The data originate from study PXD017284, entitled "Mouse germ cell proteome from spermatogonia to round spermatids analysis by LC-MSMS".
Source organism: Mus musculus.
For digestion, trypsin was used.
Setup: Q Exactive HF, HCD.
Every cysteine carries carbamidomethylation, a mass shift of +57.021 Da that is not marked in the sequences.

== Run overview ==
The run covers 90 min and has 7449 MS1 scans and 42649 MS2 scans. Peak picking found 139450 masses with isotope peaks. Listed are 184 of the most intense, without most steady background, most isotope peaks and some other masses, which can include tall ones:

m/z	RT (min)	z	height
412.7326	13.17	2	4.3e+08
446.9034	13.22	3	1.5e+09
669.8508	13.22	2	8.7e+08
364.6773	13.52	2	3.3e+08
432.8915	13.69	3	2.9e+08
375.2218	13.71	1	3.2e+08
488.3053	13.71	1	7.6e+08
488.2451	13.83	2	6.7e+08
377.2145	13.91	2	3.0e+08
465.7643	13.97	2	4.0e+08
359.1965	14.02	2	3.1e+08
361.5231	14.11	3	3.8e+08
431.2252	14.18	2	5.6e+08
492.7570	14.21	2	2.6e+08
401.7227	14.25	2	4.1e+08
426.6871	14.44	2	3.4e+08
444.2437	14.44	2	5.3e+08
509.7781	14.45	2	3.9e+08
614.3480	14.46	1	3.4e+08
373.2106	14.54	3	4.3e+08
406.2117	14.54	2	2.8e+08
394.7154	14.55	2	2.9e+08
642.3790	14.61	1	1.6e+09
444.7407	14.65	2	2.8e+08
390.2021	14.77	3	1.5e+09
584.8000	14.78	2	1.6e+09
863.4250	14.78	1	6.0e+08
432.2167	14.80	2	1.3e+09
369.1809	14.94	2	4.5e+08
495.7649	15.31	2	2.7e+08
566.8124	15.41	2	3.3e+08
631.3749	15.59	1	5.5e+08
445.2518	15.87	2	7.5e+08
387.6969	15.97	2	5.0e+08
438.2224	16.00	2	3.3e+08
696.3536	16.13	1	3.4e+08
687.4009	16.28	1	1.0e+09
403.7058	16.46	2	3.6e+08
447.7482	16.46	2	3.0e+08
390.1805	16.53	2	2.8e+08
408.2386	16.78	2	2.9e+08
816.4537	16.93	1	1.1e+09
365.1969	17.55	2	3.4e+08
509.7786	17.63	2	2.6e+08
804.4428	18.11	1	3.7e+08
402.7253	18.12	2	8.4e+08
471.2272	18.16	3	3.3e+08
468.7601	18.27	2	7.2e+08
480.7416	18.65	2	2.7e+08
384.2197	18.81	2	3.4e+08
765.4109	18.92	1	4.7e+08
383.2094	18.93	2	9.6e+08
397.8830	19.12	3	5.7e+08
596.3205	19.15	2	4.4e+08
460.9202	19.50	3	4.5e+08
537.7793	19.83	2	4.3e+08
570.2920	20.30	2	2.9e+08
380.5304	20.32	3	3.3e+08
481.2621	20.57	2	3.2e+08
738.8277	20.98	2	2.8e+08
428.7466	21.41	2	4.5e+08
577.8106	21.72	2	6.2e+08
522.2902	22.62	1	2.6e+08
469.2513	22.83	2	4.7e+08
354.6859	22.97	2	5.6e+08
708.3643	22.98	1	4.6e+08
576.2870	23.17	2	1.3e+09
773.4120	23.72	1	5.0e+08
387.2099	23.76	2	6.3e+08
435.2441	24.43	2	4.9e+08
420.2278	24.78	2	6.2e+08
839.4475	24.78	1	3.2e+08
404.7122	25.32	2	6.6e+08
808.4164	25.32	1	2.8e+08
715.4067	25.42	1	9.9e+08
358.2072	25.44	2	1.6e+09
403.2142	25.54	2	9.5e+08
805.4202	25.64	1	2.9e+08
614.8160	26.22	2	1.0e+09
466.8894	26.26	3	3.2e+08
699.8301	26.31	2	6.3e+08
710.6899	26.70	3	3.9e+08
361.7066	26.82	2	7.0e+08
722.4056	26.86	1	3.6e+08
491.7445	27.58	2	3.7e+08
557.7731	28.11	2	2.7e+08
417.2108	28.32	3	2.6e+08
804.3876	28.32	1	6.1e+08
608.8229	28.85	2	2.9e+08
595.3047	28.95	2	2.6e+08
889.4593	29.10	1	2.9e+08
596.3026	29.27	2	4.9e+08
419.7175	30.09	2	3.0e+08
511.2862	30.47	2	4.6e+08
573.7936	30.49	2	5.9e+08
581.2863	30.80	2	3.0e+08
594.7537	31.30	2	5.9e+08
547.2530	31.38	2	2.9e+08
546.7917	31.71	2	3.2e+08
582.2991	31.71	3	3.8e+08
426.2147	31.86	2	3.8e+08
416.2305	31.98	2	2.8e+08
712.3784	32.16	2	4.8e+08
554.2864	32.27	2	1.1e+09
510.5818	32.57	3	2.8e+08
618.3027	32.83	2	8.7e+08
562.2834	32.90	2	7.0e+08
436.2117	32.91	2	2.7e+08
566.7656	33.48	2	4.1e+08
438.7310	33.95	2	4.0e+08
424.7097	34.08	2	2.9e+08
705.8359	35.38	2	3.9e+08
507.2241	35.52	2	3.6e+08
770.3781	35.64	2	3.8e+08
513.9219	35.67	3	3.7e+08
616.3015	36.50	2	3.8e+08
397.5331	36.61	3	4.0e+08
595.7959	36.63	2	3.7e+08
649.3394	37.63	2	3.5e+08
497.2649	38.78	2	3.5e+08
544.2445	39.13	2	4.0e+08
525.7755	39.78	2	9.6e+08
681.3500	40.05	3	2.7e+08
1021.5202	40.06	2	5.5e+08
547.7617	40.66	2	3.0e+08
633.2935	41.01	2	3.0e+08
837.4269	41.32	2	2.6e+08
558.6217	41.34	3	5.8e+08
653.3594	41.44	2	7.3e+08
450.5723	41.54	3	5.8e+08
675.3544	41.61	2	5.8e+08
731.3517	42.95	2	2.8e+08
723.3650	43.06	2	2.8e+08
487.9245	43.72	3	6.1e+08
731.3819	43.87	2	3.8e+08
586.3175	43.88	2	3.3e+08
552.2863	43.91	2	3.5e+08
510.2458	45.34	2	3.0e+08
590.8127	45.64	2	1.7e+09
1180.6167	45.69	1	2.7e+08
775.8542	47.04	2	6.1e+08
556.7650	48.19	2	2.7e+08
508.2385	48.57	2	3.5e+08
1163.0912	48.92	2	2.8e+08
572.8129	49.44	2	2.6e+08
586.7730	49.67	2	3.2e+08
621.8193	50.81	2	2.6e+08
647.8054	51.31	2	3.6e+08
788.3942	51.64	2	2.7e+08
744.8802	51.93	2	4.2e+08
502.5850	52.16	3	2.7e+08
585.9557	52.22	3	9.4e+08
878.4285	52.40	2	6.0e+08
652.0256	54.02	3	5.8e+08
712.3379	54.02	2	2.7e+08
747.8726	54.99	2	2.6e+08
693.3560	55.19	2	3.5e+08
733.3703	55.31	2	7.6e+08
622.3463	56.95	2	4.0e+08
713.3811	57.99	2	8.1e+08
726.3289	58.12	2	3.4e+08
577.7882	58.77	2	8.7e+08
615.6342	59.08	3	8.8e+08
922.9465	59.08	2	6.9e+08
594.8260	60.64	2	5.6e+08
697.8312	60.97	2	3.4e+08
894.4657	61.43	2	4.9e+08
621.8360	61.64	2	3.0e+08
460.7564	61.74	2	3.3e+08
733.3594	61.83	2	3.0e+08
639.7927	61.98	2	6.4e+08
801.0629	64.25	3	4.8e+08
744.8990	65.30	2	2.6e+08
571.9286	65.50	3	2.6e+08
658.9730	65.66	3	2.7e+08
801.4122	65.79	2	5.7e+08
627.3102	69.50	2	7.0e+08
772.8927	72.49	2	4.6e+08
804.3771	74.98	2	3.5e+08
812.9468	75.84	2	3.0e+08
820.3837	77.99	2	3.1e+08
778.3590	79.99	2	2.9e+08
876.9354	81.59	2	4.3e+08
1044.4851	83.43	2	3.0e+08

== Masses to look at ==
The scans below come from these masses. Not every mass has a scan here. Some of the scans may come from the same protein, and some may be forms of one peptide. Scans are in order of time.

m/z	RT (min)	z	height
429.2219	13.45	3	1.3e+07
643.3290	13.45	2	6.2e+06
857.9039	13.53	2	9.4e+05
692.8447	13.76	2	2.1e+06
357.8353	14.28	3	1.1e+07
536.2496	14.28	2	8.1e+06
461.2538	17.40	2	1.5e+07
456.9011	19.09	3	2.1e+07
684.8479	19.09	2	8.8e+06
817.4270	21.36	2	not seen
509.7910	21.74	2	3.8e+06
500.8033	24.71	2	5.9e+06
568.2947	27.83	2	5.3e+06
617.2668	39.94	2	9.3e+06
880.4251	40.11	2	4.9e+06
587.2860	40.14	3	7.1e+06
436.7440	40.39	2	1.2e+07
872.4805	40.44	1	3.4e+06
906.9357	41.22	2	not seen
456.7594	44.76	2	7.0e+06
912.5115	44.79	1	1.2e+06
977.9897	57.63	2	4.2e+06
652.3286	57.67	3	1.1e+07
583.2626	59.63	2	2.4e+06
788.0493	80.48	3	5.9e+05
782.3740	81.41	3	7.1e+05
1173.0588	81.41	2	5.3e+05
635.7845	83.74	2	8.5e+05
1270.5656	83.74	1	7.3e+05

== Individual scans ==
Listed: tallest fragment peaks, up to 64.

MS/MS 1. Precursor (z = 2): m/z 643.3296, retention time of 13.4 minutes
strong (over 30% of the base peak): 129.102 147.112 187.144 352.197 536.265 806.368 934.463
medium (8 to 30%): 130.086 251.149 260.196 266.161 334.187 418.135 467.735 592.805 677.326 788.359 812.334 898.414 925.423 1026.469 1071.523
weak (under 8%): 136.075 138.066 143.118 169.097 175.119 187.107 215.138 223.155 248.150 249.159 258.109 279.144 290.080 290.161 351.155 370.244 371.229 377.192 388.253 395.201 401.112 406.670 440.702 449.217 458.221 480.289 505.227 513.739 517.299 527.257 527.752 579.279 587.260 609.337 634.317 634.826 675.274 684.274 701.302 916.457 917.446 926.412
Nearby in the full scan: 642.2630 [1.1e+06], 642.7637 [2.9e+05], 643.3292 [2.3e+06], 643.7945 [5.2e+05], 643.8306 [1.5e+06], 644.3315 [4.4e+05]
Annotated peaks:
y(1) +K	147.112
y(2) +L	260.196
y(3) +Q	388.253
y(4) +E	517.299
y(5) +C	677.326
y(6) +E	806.368
y(7) +K	934.463
y(7)^2	467.735
y(8) +H	1071.523
y(8)^2	536.265
y(9)^2 +L	592.805
b(2) +TL	215.138
b(3) +H	352.197
b(4) +K	480.289
b(5) +E	609.337
b(7) +CE	898.414
b(8) +Q	1026.469
b(8)^2	513.739
y(1)-H2O	129.102
y(1)-NH3	130.086
y(3)-H2O	370.244
y(3)-NH3	371.229
y(6)-H2O	788.359
y(7)-H2O	916.457
y(7)-NH3	917.446
y(8)-H2O^2	527.257
y(8)-NH3^2	527.752
b(3)-H2O	334.187
b(7)-H2O^2	440.702
b(8)-NH3^2	505.227
a(2)	187.144
int LH-CO	223.155
int LH	251.149
int EQ	258.109
int HK	266.161
int EC	290.080
int HKE-H2O	377.192
int HKE	395.201
int CEQ	418.135
Peptide candidates:
1. TLHKECEQLK 99%
Protein: Intraflagellar transport protein 81 homolog (Ift81, O35594)

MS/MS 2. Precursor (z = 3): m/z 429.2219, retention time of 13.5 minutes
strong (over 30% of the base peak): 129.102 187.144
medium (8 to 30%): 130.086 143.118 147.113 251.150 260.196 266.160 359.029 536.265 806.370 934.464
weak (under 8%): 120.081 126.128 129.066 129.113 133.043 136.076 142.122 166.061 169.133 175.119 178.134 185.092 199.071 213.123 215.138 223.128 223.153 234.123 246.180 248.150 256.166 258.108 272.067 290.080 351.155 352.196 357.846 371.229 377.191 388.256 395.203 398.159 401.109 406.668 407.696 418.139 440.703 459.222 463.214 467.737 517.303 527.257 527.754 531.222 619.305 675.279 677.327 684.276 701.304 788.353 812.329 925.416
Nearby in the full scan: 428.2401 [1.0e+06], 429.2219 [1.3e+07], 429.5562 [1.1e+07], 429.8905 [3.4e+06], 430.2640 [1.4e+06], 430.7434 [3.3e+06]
Same neutral mass as scan 1, in a different charge state and at about the same time. Recurring here: that scan's y(1), y(2), y(3), y(5), y(6), y(7), y(7)^2 and y(8)^2.
Annotated peaks:
y(1) +K	147.113
y(2) +L	260.196
y(3) +Q	388.256
y(5) +CE	677.327
y(6) +E	806.370
y(7) +K	934.464
y(7)^2	467.737
y(8)^2 +H	536.265
y(8)^3	357.846
b(2) +TL	215.138
b(3) +H	352.196
y(1)-H2O	129.102
y(1)-NH3	130.086
y(3)-NH3	371.229
y(6)-H2O	788.353
y(7)-NH3^2	459.222
y(8)-H2O^2	527.257
y(8)-NH3^2	527.754
b(7)-H2O^2	440.703
a(2)	187.144
int LH-CO	223.153
int LH	251.150
int EQ	258.108
int HK	266.160
int EC-H2O	272.067
int EC	290.080
int HKE-H2O	377.191
int HKE	395.203
int CEQ	418.139
int CEQL	531.222
imm(C(cam))	133.043
Peptide candidates:
1. TLHKECEQLK 99%
Protein: Intraflagellar transport protein 81 homolog (Ift81, O35594)

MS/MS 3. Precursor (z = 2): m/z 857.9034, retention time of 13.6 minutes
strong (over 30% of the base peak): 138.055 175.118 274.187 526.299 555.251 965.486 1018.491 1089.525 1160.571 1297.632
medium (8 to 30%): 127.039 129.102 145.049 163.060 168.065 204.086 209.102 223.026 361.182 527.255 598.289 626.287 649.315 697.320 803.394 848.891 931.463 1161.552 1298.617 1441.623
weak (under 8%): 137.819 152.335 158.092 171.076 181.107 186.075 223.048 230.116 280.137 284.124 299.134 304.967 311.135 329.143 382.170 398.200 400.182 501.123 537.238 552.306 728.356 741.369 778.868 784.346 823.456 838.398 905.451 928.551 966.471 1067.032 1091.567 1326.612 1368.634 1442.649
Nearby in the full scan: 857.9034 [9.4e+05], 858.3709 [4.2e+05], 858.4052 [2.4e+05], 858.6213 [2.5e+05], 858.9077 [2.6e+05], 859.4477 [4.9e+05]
Annotated peaks:
y(1) +R	175.118
y(2) +V	274.187
y(7)	803.394
y(8) +Q	931.463
y(9) +S	1018.491
y(10) +A	1089.525
y(11) +A	1160.571
y(12) +H	1297.632
y(12)^2	649.315
y(13) +A	1368.634
y(15)^2 +ST	778.868
b(6)	555.251
b(7) +A	626.287
b(8) +A	697.320
b(9) +S	784.346
b(14)	1326.612
b(15) +D	1441.623
y(1)-NH3	158.092
b(4)-H2O	329.143
b(5)-H2O	400.182
b(6)-H2O	537.238
a(6)	527.255
a(7)	598.289
precursor-H2O^2	848.891
int AH-CO	181.107
int AH	209.102
int AHA	280.137
Peptide candidates:
1. GTSTAHAASQSQAQDVR 99%
Protein: Isocitrate dehydrogenase [NAD] subunit, mitochondrial (Idh3b, Q91VA7)

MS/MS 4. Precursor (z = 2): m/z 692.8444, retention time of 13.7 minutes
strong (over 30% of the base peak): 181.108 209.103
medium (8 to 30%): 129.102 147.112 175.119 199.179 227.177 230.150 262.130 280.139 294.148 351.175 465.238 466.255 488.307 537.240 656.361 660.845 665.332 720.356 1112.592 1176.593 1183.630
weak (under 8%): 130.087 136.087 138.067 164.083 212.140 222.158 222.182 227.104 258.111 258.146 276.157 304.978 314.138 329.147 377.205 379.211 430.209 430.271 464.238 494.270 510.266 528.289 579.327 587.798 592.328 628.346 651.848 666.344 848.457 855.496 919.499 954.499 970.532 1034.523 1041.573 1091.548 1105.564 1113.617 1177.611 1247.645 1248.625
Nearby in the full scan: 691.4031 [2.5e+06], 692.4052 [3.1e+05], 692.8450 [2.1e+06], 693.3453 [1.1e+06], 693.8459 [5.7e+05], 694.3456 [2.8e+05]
Annotated peaks:
y(1) +K	147.112
y(2) +M(ox)	294.148
y(4) +SL	494.270
y(6) +PE	720.356
y(7) +K	848.457
y(8) +A	919.499
y(9) +D	1034.523
y(10) +A	1105.564
y(11) +A	1176.593
y(12) +A	1247.645
b(2) +HA	209.103
b(3) +A	280.139
b(4) +A	351.175
b(6) +DA	537.240
b(7) +K	665.332
b(11)	1091.548
y(1)-H2O	129.102
y(1)-NH3	130.087
y(2)-CH4SO	230.150
y(6)-CH4SO	656.361
y(8)-CH4SO	855.496
y(11)-CH4SO	1112.592
y(12)-CH4SO	1183.630
b(3)-H2O	262.130
a(2)	181.108
precursor-CH4SO^2	660.845
int PE	227.104
int AAD	258.111
int AAAD	329.147
Peptide candidates:
1. HAAADAKPESLM(ox)K 99%
Protein: Intraflagellar transport protein 81 homolog (Ift81, O35594)

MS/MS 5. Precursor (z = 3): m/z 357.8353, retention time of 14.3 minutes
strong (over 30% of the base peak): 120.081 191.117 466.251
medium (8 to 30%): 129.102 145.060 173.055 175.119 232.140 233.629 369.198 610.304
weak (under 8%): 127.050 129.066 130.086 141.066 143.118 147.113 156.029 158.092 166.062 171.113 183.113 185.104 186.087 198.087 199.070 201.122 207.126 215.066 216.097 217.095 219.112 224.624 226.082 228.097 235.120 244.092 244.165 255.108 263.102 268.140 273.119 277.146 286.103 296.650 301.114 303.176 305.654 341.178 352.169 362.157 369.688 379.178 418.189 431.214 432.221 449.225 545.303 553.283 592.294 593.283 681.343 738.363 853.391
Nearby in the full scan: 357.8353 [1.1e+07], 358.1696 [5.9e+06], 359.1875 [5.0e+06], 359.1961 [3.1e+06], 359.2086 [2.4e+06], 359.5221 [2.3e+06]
Annotated peaks:
y(1) +R	175.119
y(2) +G	232.140
y(3) +H	369.198
y(3)^2	185.104
y(4) +P	466.251
y(4)^2	233.629
y(5) +S	553.283
y(5)^2	277.146
y(6) +G	610.304
y(6)^2	305.654
y(7) +A	681.343
y(7)^2	341.178
y(8) +G	738.363
y(8)^2	369.688
y(9) +D	853.391
b(2) +AF	219.112
y(1)-NH3	158.092
y(3)-NH3	352.169
y(4)-NH3	449.225
y(5)-H2O^2	268.140
y(6)-H2O	592.294
y(6)-NH3	593.283
y(6)-H2O^2	296.650
y(9)-H2O^2	418.189
a(2)	191.117
int GS-H2O	127.050
int GA	129.066
int GS	145.060
int DG	173.055
int GAG	186.087
int AGS-H2O	198.087
int PH-CO	207.126
int AGS	216.097
int PH	235.120
int DGA	244.092
int FD	263.102
int GAGS	273.119
int DGAG	301.114
imm(F)	120.081
Peptide candidates:
1. AFDGAGSPHGR 99%
Protein: RelA-associated inhibitor (Ppp1r13l, Q5I1X5)

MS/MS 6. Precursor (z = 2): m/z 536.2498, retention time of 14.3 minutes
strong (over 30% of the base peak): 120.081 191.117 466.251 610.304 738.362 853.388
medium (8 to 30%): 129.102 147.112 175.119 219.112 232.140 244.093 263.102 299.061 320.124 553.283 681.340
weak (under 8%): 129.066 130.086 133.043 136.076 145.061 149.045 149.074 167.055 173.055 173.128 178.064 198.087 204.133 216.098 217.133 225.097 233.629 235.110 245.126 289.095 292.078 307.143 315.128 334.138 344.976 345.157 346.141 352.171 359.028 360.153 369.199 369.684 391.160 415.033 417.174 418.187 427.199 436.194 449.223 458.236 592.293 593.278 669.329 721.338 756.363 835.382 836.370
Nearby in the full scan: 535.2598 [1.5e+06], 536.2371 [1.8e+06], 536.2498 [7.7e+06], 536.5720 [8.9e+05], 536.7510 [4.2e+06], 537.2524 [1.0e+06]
The same neutral mass as scan 5, in a different charge state and at about the same time. Recurring here: that scan's y(3), y(4), y(5), y(6), y(7), y(8), y(8)^2 and y(9).
Annotated peaks:
y(1) +R	175.119
y(2) +G	232.140
y(3) +H	369.199
y(4) +P	466.251
y(5) +S	553.283
y(6) +G	610.304
y(7) +A	681.340
y(8) +G	738.362
y(8)^2	369.684
y(9) +D	853.388
y(9)^2	427.199
b(2) +AF	219.112
b(3) +D	334.138
b(4) +G	391.160
y(3)-NH3	352.171
y(4)-NH3	449.223
y(6)-H2O	592.293
y(6)-NH3	593.278
y(8)-NH3	721.338
y(9)-H2O	835.382
y(9)-NH3	836.370
a(2)	191.117
int GA	129.066
int GS	145.061
int DG	173.055
int AGS-H2O	198.087
int AGS	216.098
int DGA	244.093
int FD	263.102
int FDG	320.124
imm(F)	120.081
Peptide candidates:
1. AFDGAGSPHGR 99%
Protein: RelA-associated inhibitor (Ppp1r13l, Q5I1X5)

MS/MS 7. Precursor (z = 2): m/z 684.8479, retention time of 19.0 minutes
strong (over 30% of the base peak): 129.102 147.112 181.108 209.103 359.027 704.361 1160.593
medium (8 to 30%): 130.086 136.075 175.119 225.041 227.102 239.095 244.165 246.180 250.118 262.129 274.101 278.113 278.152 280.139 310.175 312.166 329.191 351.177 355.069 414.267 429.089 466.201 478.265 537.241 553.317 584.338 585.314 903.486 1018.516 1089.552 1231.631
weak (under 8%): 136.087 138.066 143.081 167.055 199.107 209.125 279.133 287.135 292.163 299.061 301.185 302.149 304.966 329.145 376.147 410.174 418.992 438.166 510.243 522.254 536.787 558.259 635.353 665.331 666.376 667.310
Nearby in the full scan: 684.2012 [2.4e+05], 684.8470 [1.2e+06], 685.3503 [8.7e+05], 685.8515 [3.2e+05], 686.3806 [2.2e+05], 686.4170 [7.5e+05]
Against scan 4, this peptide measures about 15.99 Da lighter. The peaks in common include scan 4's b(2), b(3), b(4), b(6), b(7) and y(1). Moved by the same mass: scan 4's y(2) to 278.152, y(4) to 478.265, y(6) to 704.361, y(8) to 903.486, y(9) to 1018.516.
Annotated peaks:
y(1) +K	147.112
y(2) +M	278.152
y(4) +SL	478.265
y(6) +PE	704.361
y(8) +AK	903.486
y(9) +D	1018.516
y(10) +A	1089.552
y(11) +A	1160.593
y(12) +A	1231.631
b(2) +HA	209.103
b(3) +A	280.139
b(4) +A	351.177
b(5) +D	466.201
b(6) +A	537.241
b(7) +K	665.331
y(1)-H2O	129.102
y(1)-NH3	130.086
b(3)-H2O	262.129
a(2)	181.108
int AA	143.081
int PE-CO	199.107
int PE	227.102
int AAAD	329.145
int PESLM	558.259
Peptide candidates:
1. HAAADAKPESLMK 99%
Protein: Intraflagellar transport protein 81 homolog (Ift81, O35594)

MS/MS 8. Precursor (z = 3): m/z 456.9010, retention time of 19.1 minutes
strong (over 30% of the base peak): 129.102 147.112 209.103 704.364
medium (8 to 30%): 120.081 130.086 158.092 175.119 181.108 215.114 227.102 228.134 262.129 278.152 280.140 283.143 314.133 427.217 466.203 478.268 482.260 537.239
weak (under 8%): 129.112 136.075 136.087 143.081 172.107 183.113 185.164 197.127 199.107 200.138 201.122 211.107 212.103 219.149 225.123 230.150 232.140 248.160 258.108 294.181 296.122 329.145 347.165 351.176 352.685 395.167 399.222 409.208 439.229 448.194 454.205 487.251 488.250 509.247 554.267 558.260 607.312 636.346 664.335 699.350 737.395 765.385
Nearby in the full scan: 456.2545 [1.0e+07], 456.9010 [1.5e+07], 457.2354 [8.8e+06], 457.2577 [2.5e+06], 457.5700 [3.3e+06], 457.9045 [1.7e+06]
The same neutral mass as scan 7, in a different charge state and at about the same time. Recurring here: scan 7's b(3), b(4), b(5), b(6), y(1), y(2), y(4) and y(6).
Annotated peaks:
y(1) +K	147.112
y(2) +M	278.152
y(4) +SL	478.268
y(5) +E	607.312
y(6) +P	704.364
y(6)^2	352.685
b(2) +HA	209.103
b(3) +A	280.140
b(4) +A	351.176
b(5) +D	466.203
b(6) +A	537.239
y(1)-H2O	129.102
y(1)-NH3	130.086
b(3)-H2O	262.129
b(5)-H2O	448.194
a(2)	181.108
a(6)	509.247
int AA	143.081
int SL-H2O	183.113
int PE-CO	199.107
int AK	200.138
int SL	201.122
int PE	227.102
int AAD	258.108
int PES-H2O	296.122
int PES	314.133
int AAAD	329.145
int PESL	427.217
int PESLM	558.260
Peptide candidates:
1. HAAADAKPESLMK 99%
Protein: Intraflagellar transport protein 81 homolog (Ift81, O35594)

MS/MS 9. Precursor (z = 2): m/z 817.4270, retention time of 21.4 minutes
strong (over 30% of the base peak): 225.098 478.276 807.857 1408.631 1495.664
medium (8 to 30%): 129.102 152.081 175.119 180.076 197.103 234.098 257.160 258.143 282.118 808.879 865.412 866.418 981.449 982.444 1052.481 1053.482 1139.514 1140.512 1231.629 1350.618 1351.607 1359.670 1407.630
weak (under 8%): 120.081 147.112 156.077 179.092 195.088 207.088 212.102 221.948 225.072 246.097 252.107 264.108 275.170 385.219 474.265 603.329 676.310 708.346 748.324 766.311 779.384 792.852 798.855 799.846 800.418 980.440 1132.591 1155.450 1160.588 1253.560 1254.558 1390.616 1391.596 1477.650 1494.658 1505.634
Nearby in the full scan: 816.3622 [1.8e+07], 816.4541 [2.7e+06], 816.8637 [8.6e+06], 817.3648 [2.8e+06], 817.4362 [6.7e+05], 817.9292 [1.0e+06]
Annotated peaks:
y(1) +K	147.112
y(2) +Q	275.170
y(4) +AQ	474.265
b(9)	1160.588
b(10) +A	1231.629
b(11) +Q	1359.670
y(1)-H2O	129.102
y(2)-H2O	257.160
y(2)-NH3	258.143
y(3)-H2O	385.219
a(9)	1132.591
imm(F)	120.081
Peptide candidates:
1. VEKEREEFLAQQK 90%
Protein: Intraflagellar transport protein 81 homolog (Ift81, O35594)
Probable second peptide in the scan: HSGPNSADSANDGFVR, charge 2, m/z 815.86; its peaks: y(1) 175.119, b(2) 225.098, b(3) 282.118, y(4) 478.276, b(8) 766.311, y(8) 865.412, y(9) 980.440

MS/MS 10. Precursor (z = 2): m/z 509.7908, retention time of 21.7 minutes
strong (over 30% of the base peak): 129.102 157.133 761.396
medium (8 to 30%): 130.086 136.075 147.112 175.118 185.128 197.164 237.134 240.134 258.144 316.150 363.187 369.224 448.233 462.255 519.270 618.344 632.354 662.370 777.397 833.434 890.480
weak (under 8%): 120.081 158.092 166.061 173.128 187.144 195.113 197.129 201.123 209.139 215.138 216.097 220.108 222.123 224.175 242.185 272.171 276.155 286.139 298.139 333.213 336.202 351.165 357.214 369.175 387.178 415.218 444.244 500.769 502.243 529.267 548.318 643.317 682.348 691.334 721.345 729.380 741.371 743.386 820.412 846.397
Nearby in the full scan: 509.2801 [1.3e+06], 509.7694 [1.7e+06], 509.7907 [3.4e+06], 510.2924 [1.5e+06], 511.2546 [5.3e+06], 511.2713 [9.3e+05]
Annotated peaks:
y(1) +K	147.112
y(2) +E	276.155
y(3) +S	363.187
y(4) +V	462.255
y(6) +SL	662.370
y(7) +N(deam)	777.397
y(8) +L	890.480
b(2) +KL	242.185
b(3) +N(deam)	357.214
b(4) +S	444.244
y(1)-H2O	129.102
y(1)-NH3	130.086
y(2)-H2O	258.144
b(2)-H2O	224.175
int LN(deam)S-H2O	298.139
int LN(deam)S	316.150
int N(deam)SLV	415.218
Peptide candidates:
1. KLN(deam)SLVSEK 99%
Protein: Intraflagellar transport protein 81 homolog (Ift81, O35594)

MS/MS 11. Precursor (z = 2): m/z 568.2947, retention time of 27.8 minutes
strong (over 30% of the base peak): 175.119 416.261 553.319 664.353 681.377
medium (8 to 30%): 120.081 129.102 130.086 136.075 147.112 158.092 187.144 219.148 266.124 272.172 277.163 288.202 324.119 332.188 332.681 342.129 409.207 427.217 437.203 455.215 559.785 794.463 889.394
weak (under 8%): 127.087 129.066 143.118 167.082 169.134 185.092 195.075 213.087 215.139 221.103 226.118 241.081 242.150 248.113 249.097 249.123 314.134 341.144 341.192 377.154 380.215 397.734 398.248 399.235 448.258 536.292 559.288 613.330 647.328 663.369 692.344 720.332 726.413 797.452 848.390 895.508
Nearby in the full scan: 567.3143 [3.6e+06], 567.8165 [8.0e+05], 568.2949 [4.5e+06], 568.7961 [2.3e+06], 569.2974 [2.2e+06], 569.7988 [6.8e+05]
Annotated peaks:
y(1) +R	175.119
y(2) +L	288.202
y(3) +Q	416.261
y(4) +H	553.319
y(4)^2	277.163
y(5) +Q	681.377
y(5)^2	341.192
y(6) +I	794.463
y(6)^2	397.734
y(7) +T	895.508
y(7)^2	448.258
b(2) +(pyro)-QE	241.081
b(3) +T	342.129
b(4) +I	455.215
b(6) +QH	720.332
b(7) +Q	848.390
y(1)-NH3	158.092
y(3)-H2O	398.248
y(3)-NH3	399.235
y(4)-NH3	536.292
y(5)-NH3	664.353
y(5)-NH3^2	332.681
b(3)-H2O	324.119
b(4)-H2O	437.203
a(2)	213.087
a(3)	314.134
a(4)	427.217
precursor-H2O^2	559.288
precursor-NH3^2	559.785
int TI-CO	187.144
int TI	215.139
int IQ	242.150
int QH	266.124
Peptide candidates:
1. (pyro)-QETIQHQLR 99%
Protein: Intraflagellar transport protein 81 homolog (Ift81, O35594)

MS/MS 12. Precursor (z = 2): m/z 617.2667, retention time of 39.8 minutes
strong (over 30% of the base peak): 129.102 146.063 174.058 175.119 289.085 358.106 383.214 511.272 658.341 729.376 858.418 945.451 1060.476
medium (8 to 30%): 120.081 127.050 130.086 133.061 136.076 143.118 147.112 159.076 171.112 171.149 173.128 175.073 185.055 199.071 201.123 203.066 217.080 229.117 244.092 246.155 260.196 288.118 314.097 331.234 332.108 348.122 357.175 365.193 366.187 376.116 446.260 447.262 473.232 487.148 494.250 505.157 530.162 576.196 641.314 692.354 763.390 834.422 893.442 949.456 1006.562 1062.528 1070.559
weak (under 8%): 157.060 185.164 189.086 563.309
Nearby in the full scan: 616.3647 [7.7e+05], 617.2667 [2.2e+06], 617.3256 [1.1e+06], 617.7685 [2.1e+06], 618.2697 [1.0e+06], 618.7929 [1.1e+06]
Annotated peaks:
y(1) +R	175.119
y(2) +A	246.155
y(3) +H	383.214
y(4) +Q	511.272
y(5) +F	658.341
y(6) +A	729.376
y(6)^2	365.193
y(7) +E	858.418
y(8) +S	945.451
y(8)^2	473.232
y(9) +D	1060.476
b(1) +(ac)-M	174.058
b(2) +D	289.085
b(3) +S	376.116
b(4) +E	505.157
b(5) +A	576.196
y(3)-NH3	366.187
y(4)-NH3	494.250
y(5)-NH3	641.314
b(3)-H2O	358.106
b(4)-H2O	487.148
a(1)	146.063
a(3)	348.122
int DS-H2O	185.055
int SE-CO	189.086
int SE-H2O	199.071
int DS	203.066
int SE	217.080
int SEA	288.118
int DSE-H2O	314.097
int DSE	332.108
imm(F)	120.081
Peptide candidates:
1. (ac)-MDSEAFQHAR 99%
Protein: RelA-associated inhibitor (Ppp1r13l, Q5I1X5)

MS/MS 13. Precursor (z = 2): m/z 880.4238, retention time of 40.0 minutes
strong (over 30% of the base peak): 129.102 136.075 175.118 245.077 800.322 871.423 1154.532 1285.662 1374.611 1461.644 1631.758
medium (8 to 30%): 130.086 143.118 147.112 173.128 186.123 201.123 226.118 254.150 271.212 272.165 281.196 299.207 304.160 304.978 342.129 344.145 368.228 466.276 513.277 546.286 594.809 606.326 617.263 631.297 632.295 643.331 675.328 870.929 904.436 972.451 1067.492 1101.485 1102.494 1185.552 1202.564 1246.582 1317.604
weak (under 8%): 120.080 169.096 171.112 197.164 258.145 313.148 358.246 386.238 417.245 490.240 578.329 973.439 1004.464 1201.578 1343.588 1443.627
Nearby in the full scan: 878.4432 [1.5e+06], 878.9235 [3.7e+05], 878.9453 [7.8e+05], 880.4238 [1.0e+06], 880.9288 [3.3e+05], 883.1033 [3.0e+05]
Annotated peaks:
y(1) +R	175.118
y(2) +E	304.160
y(3) +L	417.245
y(4) +E	546.286
y(5) +E	675.328
y(7) +TQ	904.436
y(8) +Y	1067.492
y(9) +S	1154.532
y(10) +Y	1317.604
y(11) +G	1374.611
y(12) +S	1461.644
y(14) +GI	1631.758
b(2) +KG	186.123
b(3) +I	299.207
b(4) +S	386.238
b(6) +GY	606.326
y(12)-H2O	1443.627
b(2)-NH3	169.096
b(3)-H2O	281.196
b(4)-H2O	368.228
a(3)	271.212
a(4)	358.246
a(6)	578.329
precursor-H2O^2	871.423
int GI-CO	143.118
int GI	171.112
int IS-CO	173.128
int IS	201.123
int GIS	258.145
imm(Y)	136.075
Peptide candidates:
1. KGISGYSYTQEELER 99%
Protein: Intraflagellar transport protein 81 homolog (Ift81, O35594)

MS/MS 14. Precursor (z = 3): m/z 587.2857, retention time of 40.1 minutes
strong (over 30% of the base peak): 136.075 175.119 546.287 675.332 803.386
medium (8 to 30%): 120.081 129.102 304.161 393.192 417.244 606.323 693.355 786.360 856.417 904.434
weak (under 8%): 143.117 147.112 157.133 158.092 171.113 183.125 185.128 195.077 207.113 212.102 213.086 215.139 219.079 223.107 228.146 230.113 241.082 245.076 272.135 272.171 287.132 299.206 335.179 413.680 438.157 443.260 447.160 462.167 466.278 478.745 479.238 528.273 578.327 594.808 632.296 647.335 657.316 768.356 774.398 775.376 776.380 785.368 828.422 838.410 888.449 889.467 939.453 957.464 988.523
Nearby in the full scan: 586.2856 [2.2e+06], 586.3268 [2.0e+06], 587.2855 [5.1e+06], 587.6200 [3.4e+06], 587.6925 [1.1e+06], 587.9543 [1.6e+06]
Same neutral mass as scan 13, at another charge and at about the same time. The peaks in common include scan 13's b(3), b(6), y(1), y(2), y(3), y(4), y(5) and y(7).
Annotated peaks:
y(1) +R	175.119
y(2) +E	304.161
y(3) +L	417.244
y(4) +E	546.287
y(5) +E	675.332
y(6) +Q	803.386
y(7) +T	904.434
b(3) +KGI	299.206
b(5) +SG	443.260
b(6) +Y	606.323
b(7) +S	693.355
b(8) +Y	856.417
b(9) +T	957.464
b(9)^2	479.238
y(1)-NH3	158.092
y(2)-NH3	287.132
y(4)-H2O	528.273
y(5)-H2O	657.316
y(6)-NH3	786.360
y(6)-H2O^2	393.192
b(8)-H2O	838.410
b(9)-H2O	939.453
a(6)	578.327
a(8)	828.422
int GI-CO	143.117
int GI	171.113
int TQ-H2O	212.102
int TQ	230.113
imm(Y)	136.075
Peptide candidates:
1. KGISGYSYTQEELER 99%
Protein: Intraflagellar transport protein 81 homolog (Ift81, O35594)

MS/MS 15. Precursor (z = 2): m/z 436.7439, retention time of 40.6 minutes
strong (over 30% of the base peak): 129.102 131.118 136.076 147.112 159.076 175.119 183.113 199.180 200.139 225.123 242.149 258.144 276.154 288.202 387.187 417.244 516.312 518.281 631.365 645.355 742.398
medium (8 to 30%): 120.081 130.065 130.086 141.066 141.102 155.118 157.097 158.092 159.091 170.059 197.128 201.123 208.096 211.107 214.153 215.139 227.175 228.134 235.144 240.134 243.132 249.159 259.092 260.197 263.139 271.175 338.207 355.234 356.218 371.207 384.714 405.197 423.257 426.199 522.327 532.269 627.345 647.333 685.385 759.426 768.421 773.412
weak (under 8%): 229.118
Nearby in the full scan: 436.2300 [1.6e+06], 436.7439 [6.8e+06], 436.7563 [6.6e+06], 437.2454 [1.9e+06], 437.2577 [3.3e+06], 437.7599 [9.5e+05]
Annotated peaks:
y(1) +R	175.119
y(2) +L	288.202
y(3) +E	417.244
y(4) +V	516.312
y(5) +E	645.355
b(2) +NL	228.134
y(1)-NH3	158.092
y(2)-NH3	271.175
y(5)-H2O	627.345
y(6)-NH3^2	371.207
b(2)-NH3	211.107
a(2)	200.139
Peptide candidates:
1. NLEVELR 99%
Protein: Intraflagellar transport protein 81 homolog (Ift81, O35594)

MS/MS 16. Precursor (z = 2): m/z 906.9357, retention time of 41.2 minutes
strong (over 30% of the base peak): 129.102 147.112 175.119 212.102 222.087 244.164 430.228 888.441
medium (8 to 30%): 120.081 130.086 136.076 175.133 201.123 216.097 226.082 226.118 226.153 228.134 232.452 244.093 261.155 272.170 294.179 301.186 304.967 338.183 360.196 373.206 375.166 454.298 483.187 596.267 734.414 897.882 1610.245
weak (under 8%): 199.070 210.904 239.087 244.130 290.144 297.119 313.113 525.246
Annotated peaks: no ion series assigned
Peptide candidates: none found

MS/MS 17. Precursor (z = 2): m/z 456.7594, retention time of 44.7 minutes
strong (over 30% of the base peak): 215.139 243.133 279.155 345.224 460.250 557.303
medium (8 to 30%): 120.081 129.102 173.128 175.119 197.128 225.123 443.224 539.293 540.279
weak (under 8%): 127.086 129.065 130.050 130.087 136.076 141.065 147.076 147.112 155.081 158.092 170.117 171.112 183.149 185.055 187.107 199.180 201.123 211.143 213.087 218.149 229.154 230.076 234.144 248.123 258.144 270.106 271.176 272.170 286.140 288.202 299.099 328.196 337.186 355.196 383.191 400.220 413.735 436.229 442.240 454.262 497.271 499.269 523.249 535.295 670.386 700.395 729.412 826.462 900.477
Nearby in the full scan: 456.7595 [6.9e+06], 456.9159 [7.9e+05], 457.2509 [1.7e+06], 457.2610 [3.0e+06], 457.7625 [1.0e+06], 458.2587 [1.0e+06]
Annotated peaks:
y(1) +R	175.119
y(2) +L	288.202
y(3) +G	345.224
y(4) +N(deam)	460.250
y(5) +P	557.303
y(5)^2	279.155
y(6) +L	670.386
b(2) +EL	243.133
y(1)-NH3	158.092
y(2)-NH3	271.176
y(3)-NH3	328.196
y(4)-H2O	442.240
y(4)-NH3	443.224
y(5)-NH3	540.279
b(2)-H2O	225.123
a(2)	215.139
int GL	171.112
int LP-CO	183.149
int LP	211.143
int PN(deam)	213.087
int PN(deam)G	270.106
int N(deam)GL	286.140
int LPN(deam)G	383.191
Peptide candidates:
1. ELLPN(deam)GLR 99%
Protein: Importin-9 (Ipo9, Q91YE6)

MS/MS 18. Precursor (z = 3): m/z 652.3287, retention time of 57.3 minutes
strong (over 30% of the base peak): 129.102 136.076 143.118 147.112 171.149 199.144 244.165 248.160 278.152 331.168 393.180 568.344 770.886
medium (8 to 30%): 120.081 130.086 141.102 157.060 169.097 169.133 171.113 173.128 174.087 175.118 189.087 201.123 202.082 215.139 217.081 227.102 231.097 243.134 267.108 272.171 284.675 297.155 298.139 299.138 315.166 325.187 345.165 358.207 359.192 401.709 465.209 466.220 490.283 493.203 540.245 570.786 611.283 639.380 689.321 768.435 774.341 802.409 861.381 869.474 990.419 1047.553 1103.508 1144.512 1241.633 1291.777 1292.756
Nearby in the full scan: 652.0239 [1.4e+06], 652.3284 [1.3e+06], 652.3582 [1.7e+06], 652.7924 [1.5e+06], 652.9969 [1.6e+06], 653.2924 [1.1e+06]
Annotated peaks:
y(1) +K	147.112
y(2) +T	248.160
y(4) +LE	490.283
y(9)	1047.553
y(11) +GH	1241.633
y(14)^2 +PAM	770.886
b(2) +VV	199.144
y(1)-H2O	129.102
y(1)-NH3	130.086
y(3)-H2O	359.192
a(2)	171.149
int EPA	298.139
Peptide candidates:
1. VVSEPAMGHSDLLELETK 90%
Protein: Intraflagellar transport protein 81 homolog (Ift81, O35594)

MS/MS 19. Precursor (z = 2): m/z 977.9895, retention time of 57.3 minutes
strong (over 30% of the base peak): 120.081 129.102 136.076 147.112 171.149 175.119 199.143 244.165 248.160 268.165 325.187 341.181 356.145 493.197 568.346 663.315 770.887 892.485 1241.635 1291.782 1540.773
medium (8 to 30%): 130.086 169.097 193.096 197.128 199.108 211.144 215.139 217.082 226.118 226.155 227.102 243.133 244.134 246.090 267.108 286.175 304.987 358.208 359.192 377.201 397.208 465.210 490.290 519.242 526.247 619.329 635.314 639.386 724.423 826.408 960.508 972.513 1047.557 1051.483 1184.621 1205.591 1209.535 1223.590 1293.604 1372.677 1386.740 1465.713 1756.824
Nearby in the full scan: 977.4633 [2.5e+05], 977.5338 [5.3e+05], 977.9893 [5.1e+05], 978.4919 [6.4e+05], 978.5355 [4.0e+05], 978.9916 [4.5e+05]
The same neutral mass as scan 18, in a different charge state and at about the same time. Recurring here: that scan's b(2), y(1), y(2), y(4), y(9), y(11) and y(14)^2.
Annotated peaks:
y(1) +K	147.112
y(2) +T	248.160
y(3) +E	377.201
y(4) +L	490.290
y(5) +E	619.329
y(9)	1047.557
y(10) +H	1184.621
y(11) +G	1241.635
y(12) +M	1372.677
y(14) +PA	1540.773
y(14)^2	770.887
y(16) +SE	1756.824
b(2) +VV	199.143
b(3) +S	286.175
b(12)	1223.590
b(14) +LE	1465.713
y(1)-H2O	129.102
y(1)-NH3	130.086
y(3)-H2O	359.192
y(15)-H2O^2	826.408
b(3)-H2O	268.165
b(4)-H2O	397.208
a(2)	171.149
Peptide candidates:
1. VVSEPAMGHSDLLELETK 99%
Protein: Intraflagellar transport protein 81 homolog (Ift81, O35594)

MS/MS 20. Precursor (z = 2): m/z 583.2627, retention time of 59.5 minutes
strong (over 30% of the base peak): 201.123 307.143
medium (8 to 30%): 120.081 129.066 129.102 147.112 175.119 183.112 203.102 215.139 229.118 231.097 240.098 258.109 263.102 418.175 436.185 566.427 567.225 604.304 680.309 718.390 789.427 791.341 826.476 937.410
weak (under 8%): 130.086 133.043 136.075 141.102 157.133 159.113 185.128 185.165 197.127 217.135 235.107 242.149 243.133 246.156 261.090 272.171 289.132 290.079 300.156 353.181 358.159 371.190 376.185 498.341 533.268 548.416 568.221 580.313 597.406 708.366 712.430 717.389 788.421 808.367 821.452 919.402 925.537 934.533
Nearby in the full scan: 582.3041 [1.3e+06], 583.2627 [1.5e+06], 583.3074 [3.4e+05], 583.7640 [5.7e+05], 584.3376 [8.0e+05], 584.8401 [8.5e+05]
Annotated peaks:
y(1) +K	147.112
y(2) +C	307.143
y(3) +E	436.185
y(4) +M	567.225
y(5) +L	680.309
y(6) +Q	808.367
y(7) +E	937.410
b(2) +DL	229.118
b(3) +E	358.159
y(1)-H2O	129.102
y(1)-NH3	130.086
y(2)-H2O	289.132
y(3)-H2O	418.175
y(6)-NH3	791.341
y(7)-H2O	919.402
a(2)	201.123
int LE-CO	215.139
int EQ-H2O	240.098
int QL	242.149
int LE	243.133
int EQ	258.109
int ME	261.090
int EC	290.079
int LEQ-H2O	353.181
int LEQ	371.190
imm(C(cam))	133.043
Peptide candidates:
1. DLEQLMECK 99%
Protein: Intraflagellar transport protein 81 homolog (Ift81, O35594)

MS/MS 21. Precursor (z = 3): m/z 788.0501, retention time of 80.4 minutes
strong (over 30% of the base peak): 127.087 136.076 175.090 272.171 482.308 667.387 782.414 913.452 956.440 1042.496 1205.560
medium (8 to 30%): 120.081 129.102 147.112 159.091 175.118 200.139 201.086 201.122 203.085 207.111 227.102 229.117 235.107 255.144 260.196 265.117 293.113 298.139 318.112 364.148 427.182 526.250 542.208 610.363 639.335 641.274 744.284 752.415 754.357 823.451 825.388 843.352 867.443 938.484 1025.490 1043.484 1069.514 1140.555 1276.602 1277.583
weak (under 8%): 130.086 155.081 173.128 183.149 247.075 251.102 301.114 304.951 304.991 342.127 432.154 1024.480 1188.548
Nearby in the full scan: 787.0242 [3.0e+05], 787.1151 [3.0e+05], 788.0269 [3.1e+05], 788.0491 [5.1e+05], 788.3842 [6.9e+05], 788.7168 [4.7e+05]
Annotated peaks:
y(1) +R	175.118
y(2) +P	272.171
y(4) +PL	482.308
y(5) +Q	610.363
y(6) +G	667.387
y(7) +N(deam)	782.414
b(2) +AM	203.085
b(3) +D	318.112
b(7)	744.284
b(8) +V	843.352
b(9) +L	956.440
b(10) +L	1069.514
b(11) +A	1140.555
y(2)-NH3	255.144
a(2)	175.090
int EA	201.086
int EV-CO	201.122
int AY-CO	207.111
int PE	227.102
int EV	229.117
int AY	235.107
int MD	247.075
int YE-CO	265.117
int YE	293.113
int PEA	298.139
int N(deam)GQ	301.114
int DPE	342.127
int AYE	364.148
int PEAE	427.182
int PEAEV	526.250
int PEAEVL	639.335
imm(Y)	136.076
Peptide candidates:
1. AMDPEAEVLLAYEM(ox)N(deam)GQPLPR via the M+1 peak 85%
Protein: Sulfite oxidase, mitochondrial (Suox, Q8R086)

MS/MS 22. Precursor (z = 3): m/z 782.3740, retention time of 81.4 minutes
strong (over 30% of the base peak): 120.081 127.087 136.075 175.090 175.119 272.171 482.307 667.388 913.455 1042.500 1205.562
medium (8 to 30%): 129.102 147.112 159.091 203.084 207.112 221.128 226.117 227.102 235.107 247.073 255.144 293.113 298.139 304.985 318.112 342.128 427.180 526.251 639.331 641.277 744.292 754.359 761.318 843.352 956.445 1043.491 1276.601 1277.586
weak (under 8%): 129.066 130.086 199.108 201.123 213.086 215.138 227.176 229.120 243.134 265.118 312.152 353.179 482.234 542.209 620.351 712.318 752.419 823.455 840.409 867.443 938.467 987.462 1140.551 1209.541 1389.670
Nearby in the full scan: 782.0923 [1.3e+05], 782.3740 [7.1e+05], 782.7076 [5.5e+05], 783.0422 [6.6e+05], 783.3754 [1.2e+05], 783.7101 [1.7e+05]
Annotated peaks:
y(1) +R	175.119
y(2) +P	272.171
y(4) +PL	482.307
y(6) +GQ	667.388
y(8) +MN(deam)	913.455
y(9) +E	1042.500
y(10) +Y	1205.562
y(11) +A	1276.601
y(12) +L	1389.670
b(2) +AM	203.084
b(3) +D	318.112
b(7)	744.292
b(8) +V	843.352
b(9) +L	956.445
b(11) +LA	1140.551
y(2)-NH3	255.144
a(2)	175.090
int PE-CO	199.108
int EV-CO	201.123
int AY-CO	207.112
int DP	213.086
int QP	226.117
int PE	227.102
int LL	227.176
int EV	229.120
int AY	235.107
int MD	247.073
int YE-CO	265.118
int YE	293.113
int PEA	298.139
int DPE	342.128
int PEAE	427.180
int PEAEV	526.251
int PEAEVL	639.331
imm(Y)	136.075
Peptide candidates:
1. AMDPEAEVLLAYEMN(deam)GQPLPR 98%
Protein: Sulfite oxidase, mitochondrial (Suox, Q8R086)

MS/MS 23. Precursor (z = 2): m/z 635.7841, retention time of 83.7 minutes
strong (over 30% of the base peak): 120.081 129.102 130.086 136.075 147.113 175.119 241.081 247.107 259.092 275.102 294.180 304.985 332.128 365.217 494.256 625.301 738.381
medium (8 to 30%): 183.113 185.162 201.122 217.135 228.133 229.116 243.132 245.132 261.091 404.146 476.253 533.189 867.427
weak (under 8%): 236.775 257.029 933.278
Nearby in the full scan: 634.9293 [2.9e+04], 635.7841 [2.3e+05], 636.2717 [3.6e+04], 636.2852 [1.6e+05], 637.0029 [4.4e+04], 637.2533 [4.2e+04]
Annotated peaks:
y(1) +K	147.113
y(2) +F	294.180
y(3) +A	365.217
y(4) +E	494.256
y(5) +M	625.301
y(6) +L	738.381
y(7) +E	867.427
b(2) +(pyro)-QY	275.102
b(3) +E	404.146
b(4) +E	533.189
y(1)-H2O	129.102
y(1)-NH3	130.086
y(4)-H2O	476.253
a(2)	247.107
int LM-CO	217.135
int EE-H2O	241.081
int EL	243.132
int LM	245.132
int EE	259.092
int ME	261.091
int MEA	332.128
imm(F)	120.081
imm(Y)	136.075
Peptide candidates:
1. (pyro)-QYEELMEAFK 99%
Protein: Intraflagellar transport protein 81 homolog (Ift81, O35594)

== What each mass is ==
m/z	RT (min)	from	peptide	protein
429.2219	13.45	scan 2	TLHKECEQLK	Ift81
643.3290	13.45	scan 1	TLHKECEQLK	Ift81
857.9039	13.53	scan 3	GTSTAHAASQSQAQDVR	Idh3b
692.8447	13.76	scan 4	HAAADAKPESLM(ox)K	Ift81
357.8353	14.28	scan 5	AFDGAGSPHGR	Ppp1r13l
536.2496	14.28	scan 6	AFDGAGSPHGR	Ppp1r13l
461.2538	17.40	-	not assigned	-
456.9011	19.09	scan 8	HAAADAKPESLMK	Ift81
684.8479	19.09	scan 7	HAAADAKPESLMK	Ift81
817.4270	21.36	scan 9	VEKEREEFLAQQK	Ift81
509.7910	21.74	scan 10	KLN(deam)SLVSEK	Ift81
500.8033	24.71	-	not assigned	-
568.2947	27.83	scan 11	(pyro)-QETIQHQLR	Ift81
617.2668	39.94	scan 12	(ac)-MDSEAFQHAR	Ppp1r13l
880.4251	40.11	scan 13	KGISGYSYTQEELER	Ift81
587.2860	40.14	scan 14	KGISGYSYTQEELER	Ift81
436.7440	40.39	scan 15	NLEVELR	Ift81
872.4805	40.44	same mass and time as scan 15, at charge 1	NLEVELR	Ift81
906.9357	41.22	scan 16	not assigned	-
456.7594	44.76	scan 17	ELLPN(deam)GLR	Ipo9
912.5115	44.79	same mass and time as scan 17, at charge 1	ELLPN(deam)GLR	Ipo9
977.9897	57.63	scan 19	VVSEPAMGHSDLLELETK	Ift81
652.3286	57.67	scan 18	VVSEPAMGHSDLLELETK	Ift81
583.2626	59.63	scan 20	DLEQLMECK	Ift81
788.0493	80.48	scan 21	AMDPEAEVLLAYEM(ox)N(deam)GQPLPR via the M+1 peak	Suox
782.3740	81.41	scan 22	AMDPEAEVLLAYEMN(deam)GQPLPR	Suox
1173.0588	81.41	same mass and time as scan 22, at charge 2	AMDPEAEVLLAYEMN(deam)GQPLPR	Suox
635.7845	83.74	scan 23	(pyro)-QYEELMEAFK	Ift81
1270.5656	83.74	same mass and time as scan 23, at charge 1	(pyro)-QYEELMEAFK	Ift81

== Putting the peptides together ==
- Scans 1, 2, 4, 7, 8, 9, 10, 11, 13, 14, 15, 18, 19, 20 and 23: 10 peptides of Intraflagellar transport protein 81 homolog (Ift81, O35594). These scans cover residues 143-162, 214-226, 252-264, 298-315, 439-447, 453-467, 492-500, 573-579 and 641-649 of its 676 residues.
- Scans 5, 6 and 12: 2 peptides of RelA-associated inhibitor (Ppp1r13l, Q5I1X5). These scans cover residues 1-10 and 145-155 of its 824 residues.